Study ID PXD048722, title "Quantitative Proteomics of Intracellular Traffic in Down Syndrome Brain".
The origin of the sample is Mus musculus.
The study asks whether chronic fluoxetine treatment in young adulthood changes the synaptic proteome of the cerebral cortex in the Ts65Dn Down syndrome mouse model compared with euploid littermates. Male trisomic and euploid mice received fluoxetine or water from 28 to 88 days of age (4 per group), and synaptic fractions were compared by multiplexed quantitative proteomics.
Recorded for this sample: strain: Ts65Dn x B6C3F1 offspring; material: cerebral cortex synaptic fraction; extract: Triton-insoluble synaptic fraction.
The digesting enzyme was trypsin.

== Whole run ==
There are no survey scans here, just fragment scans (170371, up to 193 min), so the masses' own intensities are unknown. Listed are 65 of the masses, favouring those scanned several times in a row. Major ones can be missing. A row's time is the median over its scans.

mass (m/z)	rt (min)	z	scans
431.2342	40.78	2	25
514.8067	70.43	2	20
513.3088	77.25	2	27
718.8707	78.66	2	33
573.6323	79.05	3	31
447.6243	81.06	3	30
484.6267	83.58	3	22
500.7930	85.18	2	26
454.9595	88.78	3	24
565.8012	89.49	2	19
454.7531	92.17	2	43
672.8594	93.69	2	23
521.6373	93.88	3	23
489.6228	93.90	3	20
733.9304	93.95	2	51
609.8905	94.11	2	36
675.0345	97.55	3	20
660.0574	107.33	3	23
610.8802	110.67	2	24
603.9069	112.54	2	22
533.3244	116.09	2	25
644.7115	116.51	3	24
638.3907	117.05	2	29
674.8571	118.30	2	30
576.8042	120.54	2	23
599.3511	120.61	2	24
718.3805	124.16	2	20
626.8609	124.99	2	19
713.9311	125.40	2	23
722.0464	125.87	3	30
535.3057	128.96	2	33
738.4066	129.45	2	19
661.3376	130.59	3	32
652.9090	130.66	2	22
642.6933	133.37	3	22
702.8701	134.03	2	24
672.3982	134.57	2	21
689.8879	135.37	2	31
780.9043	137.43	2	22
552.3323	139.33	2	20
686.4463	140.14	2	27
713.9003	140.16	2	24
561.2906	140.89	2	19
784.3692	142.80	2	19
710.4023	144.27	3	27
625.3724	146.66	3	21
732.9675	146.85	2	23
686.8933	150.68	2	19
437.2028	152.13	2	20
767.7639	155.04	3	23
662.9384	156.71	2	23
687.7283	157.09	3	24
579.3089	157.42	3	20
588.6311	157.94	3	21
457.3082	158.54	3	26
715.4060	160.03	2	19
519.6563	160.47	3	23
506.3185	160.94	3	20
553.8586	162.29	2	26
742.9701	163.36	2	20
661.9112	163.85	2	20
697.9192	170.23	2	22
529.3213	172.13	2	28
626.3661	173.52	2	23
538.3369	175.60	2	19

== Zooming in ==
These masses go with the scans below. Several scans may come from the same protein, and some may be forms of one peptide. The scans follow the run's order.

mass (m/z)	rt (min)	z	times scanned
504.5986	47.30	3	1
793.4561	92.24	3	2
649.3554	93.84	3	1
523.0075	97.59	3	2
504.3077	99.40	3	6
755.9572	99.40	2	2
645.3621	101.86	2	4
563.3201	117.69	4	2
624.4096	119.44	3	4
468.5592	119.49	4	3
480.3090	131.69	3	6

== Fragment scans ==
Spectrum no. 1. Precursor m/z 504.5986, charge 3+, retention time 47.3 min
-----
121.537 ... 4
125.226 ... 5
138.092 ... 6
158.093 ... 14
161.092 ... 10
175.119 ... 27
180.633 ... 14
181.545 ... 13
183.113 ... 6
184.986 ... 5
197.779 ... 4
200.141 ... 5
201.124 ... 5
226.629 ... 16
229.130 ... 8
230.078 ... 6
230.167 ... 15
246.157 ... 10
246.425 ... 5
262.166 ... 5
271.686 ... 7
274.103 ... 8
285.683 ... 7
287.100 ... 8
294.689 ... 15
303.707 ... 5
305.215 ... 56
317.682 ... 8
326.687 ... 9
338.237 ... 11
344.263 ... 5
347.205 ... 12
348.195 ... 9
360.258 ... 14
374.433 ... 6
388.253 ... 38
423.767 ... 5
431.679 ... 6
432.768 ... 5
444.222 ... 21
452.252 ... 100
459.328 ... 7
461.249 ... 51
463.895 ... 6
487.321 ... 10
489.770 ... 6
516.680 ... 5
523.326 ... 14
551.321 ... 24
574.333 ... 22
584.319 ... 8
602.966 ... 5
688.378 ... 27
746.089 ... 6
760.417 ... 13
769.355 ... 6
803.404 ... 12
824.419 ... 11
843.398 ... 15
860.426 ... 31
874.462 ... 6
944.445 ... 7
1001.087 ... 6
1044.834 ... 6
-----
Potential peptides:
1. [TMTpro]-M[Oxidation]VTGDNINTAR (high)
From: Plasma membrane calcium-transporting ATPase 1 (Atp2b1, G5E829) (or a close relative)
Fragment ions:
452.252  b(1)
305.215  tag ion
461.249  y(4)
860.426  y(8)
688.378  y(6)
175.119  y(1)
551.321  b(2)
574.333  y(5)
444.222  y(4)-NH3
843.398  y(8)-NH3
158.093  y(1)-NH3
523.326  a(2)
760.417  b(5)-CH4SO
347.205  y(3)
803.404  y(7)
824.419  b(5)
246.157  y(2)
487.321  b(2)-CH4SO
229.130  y(2)-NH3
274.103  internal TGD
287.100  internal GDN
944.445  y(9)-NH3
874.462  b(6)-CH4SO
183.113  internal VT-H2O
230.078  internal DN
201.124  internal VT

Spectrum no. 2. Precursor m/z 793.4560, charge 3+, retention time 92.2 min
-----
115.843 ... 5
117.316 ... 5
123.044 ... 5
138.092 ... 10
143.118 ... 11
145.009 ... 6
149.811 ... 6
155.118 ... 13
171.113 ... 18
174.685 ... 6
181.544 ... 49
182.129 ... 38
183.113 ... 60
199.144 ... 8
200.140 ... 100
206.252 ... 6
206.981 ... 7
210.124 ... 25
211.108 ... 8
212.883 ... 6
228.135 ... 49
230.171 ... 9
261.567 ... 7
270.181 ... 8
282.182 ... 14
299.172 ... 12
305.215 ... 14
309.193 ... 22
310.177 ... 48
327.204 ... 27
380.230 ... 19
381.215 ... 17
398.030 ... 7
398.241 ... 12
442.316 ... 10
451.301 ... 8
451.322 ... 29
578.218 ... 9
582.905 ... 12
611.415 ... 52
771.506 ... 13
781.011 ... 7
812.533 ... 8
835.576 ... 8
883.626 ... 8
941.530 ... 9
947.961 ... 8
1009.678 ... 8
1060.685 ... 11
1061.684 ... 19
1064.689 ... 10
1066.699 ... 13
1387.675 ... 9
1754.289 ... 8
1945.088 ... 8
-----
Potential peptides:
1. QVVAVTGDGTNDGPALK[TMTpro]K[TMTpro] (fairly high)
From: Plasma membrane calcium-transporting ATPase 1 (Atp2b1, G5E829) (or a close relative)
Fragment ions:
200.140  a(2)
611.415  y(6)²⁺
228.135  b(2)
310.177  b(3)-NH3
451.322  y(1)
327.204  b(3)
210.124  b(2)-H2O
309.193  b(3)-H2O
380.230  b(4)-H2O
171.113  internal VA
381.215  b(4)-NH3
282.182  internal PAL
305.215  tag ion
582.905  y(5)²⁺
398.241  b(4)
143.118  internal VA-CO
442.316  y(2)²⁺
941.530  y(13)²⁺
883.626  y(2)
211.108  b(2)-NH3
270.181  internal VVA
199.144  internal VV

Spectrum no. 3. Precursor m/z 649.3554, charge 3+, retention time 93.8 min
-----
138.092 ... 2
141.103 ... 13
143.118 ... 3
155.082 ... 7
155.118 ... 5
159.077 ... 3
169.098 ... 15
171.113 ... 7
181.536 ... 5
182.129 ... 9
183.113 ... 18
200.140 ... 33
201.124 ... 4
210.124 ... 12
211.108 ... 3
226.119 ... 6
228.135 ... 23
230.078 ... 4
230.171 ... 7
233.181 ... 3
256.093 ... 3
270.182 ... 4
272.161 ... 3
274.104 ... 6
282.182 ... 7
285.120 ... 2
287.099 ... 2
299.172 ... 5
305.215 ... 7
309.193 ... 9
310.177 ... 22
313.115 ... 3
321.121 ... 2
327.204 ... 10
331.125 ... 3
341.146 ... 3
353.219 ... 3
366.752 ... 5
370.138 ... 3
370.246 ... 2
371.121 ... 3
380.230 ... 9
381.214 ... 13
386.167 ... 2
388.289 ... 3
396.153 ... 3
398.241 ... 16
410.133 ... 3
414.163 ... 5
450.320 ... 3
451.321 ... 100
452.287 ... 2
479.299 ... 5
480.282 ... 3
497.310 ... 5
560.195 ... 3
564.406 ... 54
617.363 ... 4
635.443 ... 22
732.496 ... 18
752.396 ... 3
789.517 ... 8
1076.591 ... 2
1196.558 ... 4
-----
Against scan 2, this peptide measures about 432.30 Da lighter. Shared peaks include scan 2's b(2), b(3), b(4) and y(1). Shifted by that mass, divided by the ion's charge: scan 2's y(5)²⁺ to 366.752 (y(4)²⁺ here).
Potential peptides:
1. QVVAVTGDGTNDGPALK[TMTpro] (high)
From: Plasma membrane calcium-transporting ATPase 1 (Atp2b1, G5E829) (or a close relative)
Fragment ions:
451.321  y(1)
564.406  y(2)
200.140  a(2)
228.135  b(2)
635.443  y(3)
310.177  b(3)-NH3
183.113  internal VT-H2O
732.496  y(4)
398.241  b(4)
169.098  internal PA
141.103  internal PA-CO
381.214  b(4)-NH3
210.124  b(2)-H2O
327.204  b(3)
309.193  b(3)-H2O
380.230  b(4)-H2O
789.517  y(5)
171.113  internal VA
282.182  internal PAL
305.215  tag ion
155.082  internal GP
274.104  internal TGD
226.119  internal GPA
497.310  b(5)
366.752  y(4)²⁺
479.299  b(5)-H2O
270.182  internal VVA
1196.558  b(13)-H2O
201.124  internal VT
230.078  internal ND
143.118  internal VA-CO
256.093  internal TGD-H2O
313.115  internal TND-H2O
211.108  b(2)-NH3
159.077  internal TG
480.282  b(5)-NH3
752.396  b(8)-H2O
272.161  internal AVT
341.146  internal DGPA
331.125  internal TND
370.246  a(4)
287.099  internal NDG

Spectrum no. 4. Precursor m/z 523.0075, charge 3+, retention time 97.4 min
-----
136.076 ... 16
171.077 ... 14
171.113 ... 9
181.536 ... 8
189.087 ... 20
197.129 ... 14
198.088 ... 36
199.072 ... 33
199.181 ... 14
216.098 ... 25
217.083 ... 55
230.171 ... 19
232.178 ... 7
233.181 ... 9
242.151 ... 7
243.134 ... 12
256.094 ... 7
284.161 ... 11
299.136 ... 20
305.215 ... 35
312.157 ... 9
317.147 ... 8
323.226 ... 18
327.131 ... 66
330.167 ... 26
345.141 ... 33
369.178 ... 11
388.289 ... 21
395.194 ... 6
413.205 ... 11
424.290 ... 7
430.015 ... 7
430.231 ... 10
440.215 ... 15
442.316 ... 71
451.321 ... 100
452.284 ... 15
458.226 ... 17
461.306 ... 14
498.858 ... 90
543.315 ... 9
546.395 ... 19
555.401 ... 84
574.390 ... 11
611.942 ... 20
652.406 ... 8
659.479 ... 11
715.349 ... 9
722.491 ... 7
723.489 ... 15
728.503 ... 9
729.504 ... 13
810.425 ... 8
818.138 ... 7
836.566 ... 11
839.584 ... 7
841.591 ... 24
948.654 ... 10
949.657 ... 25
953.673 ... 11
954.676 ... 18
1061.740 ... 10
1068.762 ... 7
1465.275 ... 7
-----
Potential peptides:
1. GASEIILK[TMTpro]K[TMTpro] (medium)
2. GASEILLK[TMTpro]K[TMTpro] (very low)
The sequence fits with Ile and with Leu.
From: Plasma membrane calcium-transporting ATPase 1 (Atp2b1, G5E829)
Fragment ions for the leading candidate:
451.321  y(1)
498.858  y(3)²⁺
555.401  y(4)²⁺
442.316  y(2)²⁺
327.131  b(4)-H2O
217.083  internal SE
198.088  b(3)-H2O
305.215  tag ion
199.072  internal SE-H2O
345.141  b(4)
330.167  internal SEI
216.098  b(3)
189.087  internal SE-CO
611.942  y(5)²⁺
546.395  internal LK[TMTpro]
458.226  b(5)
440.215  b(5)-H2O
243.134  internal EI
659.479  internal ILK[TMTpro]
430.231  a(5)
312.157  internal SEI-H2O
317.147  a(4)

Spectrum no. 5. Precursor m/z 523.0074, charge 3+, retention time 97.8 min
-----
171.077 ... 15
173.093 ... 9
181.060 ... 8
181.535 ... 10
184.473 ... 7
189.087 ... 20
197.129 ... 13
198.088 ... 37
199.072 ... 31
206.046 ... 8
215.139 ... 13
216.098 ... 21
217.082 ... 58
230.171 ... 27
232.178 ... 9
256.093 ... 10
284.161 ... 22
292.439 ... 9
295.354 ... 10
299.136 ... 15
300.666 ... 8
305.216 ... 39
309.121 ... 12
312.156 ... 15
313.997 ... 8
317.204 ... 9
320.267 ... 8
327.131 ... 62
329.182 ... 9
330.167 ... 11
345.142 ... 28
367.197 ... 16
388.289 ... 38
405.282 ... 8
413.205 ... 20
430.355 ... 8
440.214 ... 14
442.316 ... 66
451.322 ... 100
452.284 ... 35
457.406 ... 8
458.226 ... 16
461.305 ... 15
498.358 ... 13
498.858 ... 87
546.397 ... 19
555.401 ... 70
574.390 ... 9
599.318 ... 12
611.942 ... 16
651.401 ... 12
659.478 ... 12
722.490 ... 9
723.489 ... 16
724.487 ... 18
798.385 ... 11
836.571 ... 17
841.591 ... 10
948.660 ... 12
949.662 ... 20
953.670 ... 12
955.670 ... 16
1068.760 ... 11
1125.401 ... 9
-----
Potential peptides:
1. GASEIILK[TMTpro]K[TMTpro] (medium)
2. GASEILLK[TMTpro]K[TMTpro] (very low)
The sequence fits with Ile and with Leu.
From: Plasma membrane calcium-transporting ATPase 1 (Atp2b1, G5E829)
Fragment ions for the leading candidate:
451.322  y(1)
498.858  y(3)²⁺
555.401  y(4)²⁺
442.316  y(2)²⁺
327.131  b(4)-H2O
305.216  tag ion
198.088  b(3)-H2O
345.142  b(4)
216.098  b(3)
611.942  y(5)²⁺
458.226  b(5)
312.156  internal SEI-H2O
440.214  b(5)-H2O
659.478  internal ILK[TMTpro]
330.167  internal SEI

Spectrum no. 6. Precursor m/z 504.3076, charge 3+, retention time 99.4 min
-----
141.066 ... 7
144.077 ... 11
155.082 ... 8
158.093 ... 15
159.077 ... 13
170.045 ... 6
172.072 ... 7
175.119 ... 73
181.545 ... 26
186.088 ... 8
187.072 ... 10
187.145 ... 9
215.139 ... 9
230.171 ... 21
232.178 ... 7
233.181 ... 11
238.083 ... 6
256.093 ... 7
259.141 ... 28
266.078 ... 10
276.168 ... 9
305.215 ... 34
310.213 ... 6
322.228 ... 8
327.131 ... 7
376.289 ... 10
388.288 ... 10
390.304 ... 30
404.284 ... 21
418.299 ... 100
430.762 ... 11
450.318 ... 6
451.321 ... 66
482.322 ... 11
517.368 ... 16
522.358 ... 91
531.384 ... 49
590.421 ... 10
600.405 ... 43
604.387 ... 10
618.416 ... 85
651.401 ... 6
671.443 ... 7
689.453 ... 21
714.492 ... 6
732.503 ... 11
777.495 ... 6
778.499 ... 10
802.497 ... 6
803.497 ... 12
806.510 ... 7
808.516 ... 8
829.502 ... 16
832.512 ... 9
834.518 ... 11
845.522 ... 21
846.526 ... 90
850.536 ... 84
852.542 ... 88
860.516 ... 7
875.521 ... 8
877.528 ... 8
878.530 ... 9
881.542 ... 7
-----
Potential peptides:
1. [TMTpro]-ILSANGEAK[TMTpro] (high)
From: Plasma membrane calcium-transporting ATPase 1 (Atp2b1, G5E829)
Fragment ions:
418.299  b(1)
522.358  y(2)
618.416  b(3)
451.321  y(1)
531.384  b(2)
600.405  b(3)-H2O
305.215  tag ion
390.304  a(1)
689.453  b(4)
803.497  b(5)
590.421  a(3)
671.443  b(4)-H2O
860.516  b(6)
651.401  y(3)

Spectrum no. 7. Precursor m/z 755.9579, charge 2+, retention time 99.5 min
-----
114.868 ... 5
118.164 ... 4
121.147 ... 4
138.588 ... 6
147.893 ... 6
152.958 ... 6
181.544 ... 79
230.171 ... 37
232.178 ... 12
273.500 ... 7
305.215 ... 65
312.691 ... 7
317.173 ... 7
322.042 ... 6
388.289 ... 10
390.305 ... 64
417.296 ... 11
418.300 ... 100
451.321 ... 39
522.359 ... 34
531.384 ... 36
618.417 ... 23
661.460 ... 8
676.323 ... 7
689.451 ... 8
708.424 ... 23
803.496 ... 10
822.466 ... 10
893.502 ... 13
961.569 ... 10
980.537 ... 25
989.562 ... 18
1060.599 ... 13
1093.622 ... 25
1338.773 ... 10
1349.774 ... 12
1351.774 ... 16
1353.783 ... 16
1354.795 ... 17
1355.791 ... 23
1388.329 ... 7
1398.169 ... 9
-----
Same neutral mass as scan 6, at another charge and at about the same time. Recurring here: scan 6's b(1), b(2), b(3), b(4), b(5), y(1) and y(2).
Potential peptides:
1. [TMTpro]-ILSANGEAK[TMTpro] (high)
From: Plasma membrane calcium-transporting ATPase 1 (Atp2b1, G5E829)
Fragment ions:
418.300  b(1)
305.215  tag ion
390.305  a(1)
451.321  y(1)
531.384  b(2)
522.359  y(2)
980.537  y(7)
1093.622  y(8)
708.424  y(4)
618.417  b(3)
989.562  b(7)
893.502  y(6)
1060.599  b(8)
961.569  a(7)
803.496  b(5)
822.466  y(5)
689.451  b(4)
661.460  a(4)

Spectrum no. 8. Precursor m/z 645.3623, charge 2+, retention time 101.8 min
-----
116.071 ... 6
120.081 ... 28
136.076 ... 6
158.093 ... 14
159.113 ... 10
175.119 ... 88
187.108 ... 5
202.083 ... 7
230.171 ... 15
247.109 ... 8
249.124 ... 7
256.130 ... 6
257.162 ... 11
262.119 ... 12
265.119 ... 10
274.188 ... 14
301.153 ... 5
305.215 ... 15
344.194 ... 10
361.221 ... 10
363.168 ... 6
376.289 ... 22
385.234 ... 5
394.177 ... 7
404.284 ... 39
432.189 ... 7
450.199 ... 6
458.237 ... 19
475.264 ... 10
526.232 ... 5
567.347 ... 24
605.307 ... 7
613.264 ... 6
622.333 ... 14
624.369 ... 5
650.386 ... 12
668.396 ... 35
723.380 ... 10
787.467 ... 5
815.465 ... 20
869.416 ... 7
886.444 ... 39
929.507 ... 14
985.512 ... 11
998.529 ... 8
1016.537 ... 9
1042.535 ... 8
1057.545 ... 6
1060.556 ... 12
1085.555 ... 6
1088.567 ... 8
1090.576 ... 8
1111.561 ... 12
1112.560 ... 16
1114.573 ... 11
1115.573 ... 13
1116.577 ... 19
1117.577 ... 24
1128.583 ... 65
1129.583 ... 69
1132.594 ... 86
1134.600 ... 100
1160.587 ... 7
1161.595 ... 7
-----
Potential peptides:
1. [TMTpro]-VYTFNSVR (high)
From: Plasma membrane calcium-transporting ATPase 1 (Atp2b1, G5E829) (or a close relative)
Fragment ions:
175.119  y(1)
886.444  y(7)
404.284  b(1)
668.396  b(3)
120.081  immonium F
567.347  b(2)
376.289  a(1)
815.465  b(4)
458.237  y(4)-NH3
305.215  tag ion
929.507  b(5)
274.188  y(2)
622.333  y(5)
158.093  y(1)-NH3
262.119  internal FN
650.386  b(3)-H2O
257.162  y(2)-NH3
475.264  y(4)
159.113  internal SV-CO
361.221  y(3)
723.380  y(6)
265.119  internal YT
344.194  y(3)-NH3
1016.537  b(6)
998.529  b(6)-H2O
247.109  internal YT-H2O
605.307  y(5)-NH3
202.083  internal NS
869.416  y(7)-NH3
249.124  internal TF
136.076  immonium Y
363.168  internal TFN
450.199  internal TFNS
787.467  a(4)
301.153  internal NSV
187.108  internal SV
526.232  internal YTFN

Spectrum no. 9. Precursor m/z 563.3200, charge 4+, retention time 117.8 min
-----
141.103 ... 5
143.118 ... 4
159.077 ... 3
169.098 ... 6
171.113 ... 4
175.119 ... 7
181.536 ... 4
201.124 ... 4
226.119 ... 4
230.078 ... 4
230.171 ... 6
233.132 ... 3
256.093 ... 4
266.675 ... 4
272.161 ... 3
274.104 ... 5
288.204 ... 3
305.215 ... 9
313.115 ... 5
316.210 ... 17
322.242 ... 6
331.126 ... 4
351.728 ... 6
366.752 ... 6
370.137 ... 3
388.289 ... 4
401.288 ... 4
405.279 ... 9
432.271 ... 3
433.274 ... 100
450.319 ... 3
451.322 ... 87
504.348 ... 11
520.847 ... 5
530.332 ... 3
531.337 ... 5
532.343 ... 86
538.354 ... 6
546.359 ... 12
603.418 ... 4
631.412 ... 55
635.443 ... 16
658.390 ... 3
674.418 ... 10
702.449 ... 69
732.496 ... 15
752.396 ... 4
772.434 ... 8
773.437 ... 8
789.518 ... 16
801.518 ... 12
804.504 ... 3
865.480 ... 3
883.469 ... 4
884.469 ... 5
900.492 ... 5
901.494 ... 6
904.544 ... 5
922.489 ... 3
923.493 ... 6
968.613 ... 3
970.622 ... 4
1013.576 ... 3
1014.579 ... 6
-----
Compared with scan 3, the neutral mass is about 304.21 Da heavier. The peaks in common include that scan's y(1), y(3), y(4), y(4)²⁺ and y(5). Moved by the same mass: scan 3's b(2) to 532.343, b(3) to 631.412, b(4) to 702.449, b(5) to 801.518.
Potential peptides:
1. [TMTpro]-QVVAVTGDGTNDGPALK[TMTpro] (high)
From: Plasma membrane calcium-transporting ATPase 1 (Atp2b1, G5E829) (or a close relative)
Fragment ions:
433.274  b(1)
451.322  y(1)
532.343  b(2)
702.449  b(4)
631.412  b(3)
635.443  y(3)
789.518  y(5)
732.496  y(4)
801.518  b(5)
504.348  a(2)
305.215  tag ion
405.279  a(1)
169.098  internal PA
366.752  y(4)²⁺
900.492  y(16)-H2O²⁺
904.544  y(6)
274.104  internal TGD
141.103  internal PA-CO
313.115  internal TND-H2O
201.124  internal VT
230.078  internal ND
226.119  internal GPA
603.418  a(3)
331.126  internal TND
143.118  internal VA-CO
171.113  internal VA
256.093  internal TGD-H2O
159.077  internal TG
272.161  internal AVT

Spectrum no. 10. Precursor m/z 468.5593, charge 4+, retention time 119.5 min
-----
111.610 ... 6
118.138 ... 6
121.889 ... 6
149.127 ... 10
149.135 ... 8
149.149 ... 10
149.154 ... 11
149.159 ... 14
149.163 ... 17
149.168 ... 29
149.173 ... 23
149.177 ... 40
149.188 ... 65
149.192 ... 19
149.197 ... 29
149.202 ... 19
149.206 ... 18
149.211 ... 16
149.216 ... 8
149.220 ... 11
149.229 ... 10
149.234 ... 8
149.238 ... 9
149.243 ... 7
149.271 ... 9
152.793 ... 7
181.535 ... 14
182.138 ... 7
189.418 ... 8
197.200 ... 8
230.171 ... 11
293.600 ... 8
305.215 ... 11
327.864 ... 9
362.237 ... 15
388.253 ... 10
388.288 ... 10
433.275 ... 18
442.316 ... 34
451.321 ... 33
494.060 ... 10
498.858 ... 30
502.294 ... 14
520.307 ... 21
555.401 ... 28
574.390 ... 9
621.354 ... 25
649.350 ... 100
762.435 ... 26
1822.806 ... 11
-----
Potential peptides:
1. [TMTpro]-GASEIILK[TMTpro]K[TMTpro] (low)
2. [TMTpro]-GASEILLK[TMTpro]K[TMTpro] (low)
The sequence fits with Ile and with Leu.
From: Plasma membrane calcium-transporting ATPase 1 (Atp2b1, G5E829)
Fragment ions for the leading candidate:
649.350  b(4)
442.316  y(2)²⁺
451.321  y(1)
498.858  y(3)²⁺
555.401  y(4)²⁺
762.435  b(5)
621.354  a(4)
520.307  b(3)
433.275  b(2)
362.237  b(1)
502.294  b(3)-H2O
305.215  tag ion

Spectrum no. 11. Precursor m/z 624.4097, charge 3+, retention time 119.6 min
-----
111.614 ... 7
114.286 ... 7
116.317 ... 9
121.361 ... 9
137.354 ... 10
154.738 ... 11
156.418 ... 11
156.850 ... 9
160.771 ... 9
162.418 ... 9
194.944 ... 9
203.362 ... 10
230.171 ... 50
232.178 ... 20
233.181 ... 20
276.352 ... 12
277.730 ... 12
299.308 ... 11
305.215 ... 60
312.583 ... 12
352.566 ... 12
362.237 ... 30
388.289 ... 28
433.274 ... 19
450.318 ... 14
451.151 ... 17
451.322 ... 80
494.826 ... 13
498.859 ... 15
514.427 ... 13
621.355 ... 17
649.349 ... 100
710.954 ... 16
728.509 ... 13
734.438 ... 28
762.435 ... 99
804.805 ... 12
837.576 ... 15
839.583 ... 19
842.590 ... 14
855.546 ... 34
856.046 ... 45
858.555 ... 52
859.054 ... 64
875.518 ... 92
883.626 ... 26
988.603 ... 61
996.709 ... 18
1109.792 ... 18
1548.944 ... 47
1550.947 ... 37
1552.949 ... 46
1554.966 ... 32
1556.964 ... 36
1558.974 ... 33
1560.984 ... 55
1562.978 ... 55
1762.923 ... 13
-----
Potential peptides:
1. [TMTpro]-GASEIILK[TMTpro]K[TMTpro] (low)
2. [TMTpro]-GASEILLK[TMTpro]K[TMTpro] (low)
The sequence fits with Ile and with Leu.
From: Plasma membrane calcium-transporting ATPase 1 (Atp2b1, G5E829)
Fragment ions for the leading candidate:
649.349  b(4)
762.435  b(5)
875.518  b(6)
451.322  y(1)
988.603  b(7)
305.215  tag ion
362.237  b(1)
734.438  a(5)
883.626  y(2)
433.274  b(2)
996.709  y(3)
1109.792  y(4)
621.355  a(4)
710.954  b(8)²⁺
498.859  y(3)²⁺

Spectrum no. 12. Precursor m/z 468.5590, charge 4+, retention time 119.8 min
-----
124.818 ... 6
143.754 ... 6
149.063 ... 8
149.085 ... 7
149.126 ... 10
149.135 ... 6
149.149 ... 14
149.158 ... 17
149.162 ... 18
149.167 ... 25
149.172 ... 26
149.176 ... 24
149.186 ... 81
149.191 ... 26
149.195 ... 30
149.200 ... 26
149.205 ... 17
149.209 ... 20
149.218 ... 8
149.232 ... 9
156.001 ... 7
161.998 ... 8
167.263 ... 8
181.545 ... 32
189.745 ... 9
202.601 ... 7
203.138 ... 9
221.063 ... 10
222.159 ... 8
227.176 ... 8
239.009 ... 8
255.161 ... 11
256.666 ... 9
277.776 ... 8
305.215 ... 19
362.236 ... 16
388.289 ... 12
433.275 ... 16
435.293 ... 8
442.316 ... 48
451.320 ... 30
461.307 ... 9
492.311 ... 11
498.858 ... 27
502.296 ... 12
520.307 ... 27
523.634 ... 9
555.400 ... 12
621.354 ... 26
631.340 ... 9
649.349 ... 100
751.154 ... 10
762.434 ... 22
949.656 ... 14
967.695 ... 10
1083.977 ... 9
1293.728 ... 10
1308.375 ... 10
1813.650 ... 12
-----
Potential peptides:
1. [TMTpro]-GASEIILK[TMTpro]K[TMTpro] (low)
2. [TMTpro]-GASEILLK[TMTpro]K[TMTpro] (low)
The sequence fits with Ile and with Leu.
From: Plasma membrane calcium-transporting ATPase 1 (Atp2b1, G5E829)
Fragment ions for the leading candidate:
649.349  b(4)
442.316  y(2)²⁺
451.320  y(1)
520.307  b(3)
498.858  y(3)²⁺
621.354  a(4)
762.434  b(5)
305.215  tag ion
433.275  b(2)
362.236  b(1)
502.296  b(3)-H2O
555.400  y(4)²⁺
492.311  a(3)
631.340  b(4)-H2O

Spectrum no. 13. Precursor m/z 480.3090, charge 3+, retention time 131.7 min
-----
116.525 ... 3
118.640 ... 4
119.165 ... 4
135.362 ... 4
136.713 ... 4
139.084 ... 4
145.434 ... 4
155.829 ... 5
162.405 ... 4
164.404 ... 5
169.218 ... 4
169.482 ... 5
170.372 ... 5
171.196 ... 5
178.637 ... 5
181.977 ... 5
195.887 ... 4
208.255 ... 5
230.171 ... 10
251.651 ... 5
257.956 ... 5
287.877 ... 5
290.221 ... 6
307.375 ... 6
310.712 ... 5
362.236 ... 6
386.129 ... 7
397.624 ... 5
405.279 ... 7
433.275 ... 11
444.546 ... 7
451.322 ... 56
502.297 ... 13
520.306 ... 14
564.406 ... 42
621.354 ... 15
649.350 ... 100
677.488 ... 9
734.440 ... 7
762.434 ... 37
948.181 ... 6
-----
Potential peptides:
1. [TMTpro]-GASEIILK[TMTpro] (low)
2. [TMTpro]-GASEILLK[TMTpro] (low)
The sequence fits with Ile and with Leu.
From: Plasma membrane calcium-transporting ATPase 1 (Atp2b1, G5E829)
Fragment ions for the leading candidate:
649.350  b(4)
451.322  y(1)
564.406  y(2)
762.434  b(5)
621.354  a(4)
520.306  b(3)
502.297  b(3)-H2O
433.275  b(2)
677.488  y(3)
405.279  a(2)
734.440  a(5)
362.236  b(1)

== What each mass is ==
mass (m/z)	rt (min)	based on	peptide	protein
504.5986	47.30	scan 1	[TMTpro]-M[Oxidation]VTGDNINTAR	Atp2b1 (or a close relative)
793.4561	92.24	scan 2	QVVAVTGDGTNDGPALK[TMTpro]K[TMTpro]	Atp2b1 (or a close relative)
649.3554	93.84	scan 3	QVVAVTGDGTNDGPALK[TMTpro]	Atp2b1 (or a close relative)
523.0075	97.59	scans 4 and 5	GASEIILK[TMTpro]K[TMTpro] (I or L uncertain)	Atp2b1
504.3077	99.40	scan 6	[TMTpro]-ILSANGEAK[TMTpro]	Atp2b1
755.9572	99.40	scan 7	[TMTpro]-ILSANGEAK[TMTpro]	Atp2b1
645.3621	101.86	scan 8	[TMTpro]-VYTFNSVR	Atp2b1 (or a close relative)
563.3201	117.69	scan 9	[TMTpro]-QVVAVTGDGTNDGPALK[TMTpro]	Atp2b1 (or a close relative)
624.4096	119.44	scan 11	[TMTpro]-GASEIILK[TMTpro]K[TMTpro] (I or L uncertain)	Atp2b1
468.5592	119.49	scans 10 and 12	[TMTpro]-GASEIILK[TMTpro]K[TMTpro] (I or L uncertain)	Atp2b1
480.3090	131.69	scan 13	[TMTpro]-GASEIILK[TMTpro] (I or L uncertain)	Atp2b1

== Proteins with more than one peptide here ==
- Scans 1, 2, 3, 4, 5, 6, 7, 8, 9, 10, 11, 12 and 13: 7 peptides of Plasma membrane calcium-transporting ATPase 1 (Atp2b1, G5E829). These scans cover residues 575-582, 602-610, 614-622, 706-716 and 790-807 of its 1220 residues. 4 of the peptides could also come from a close relative.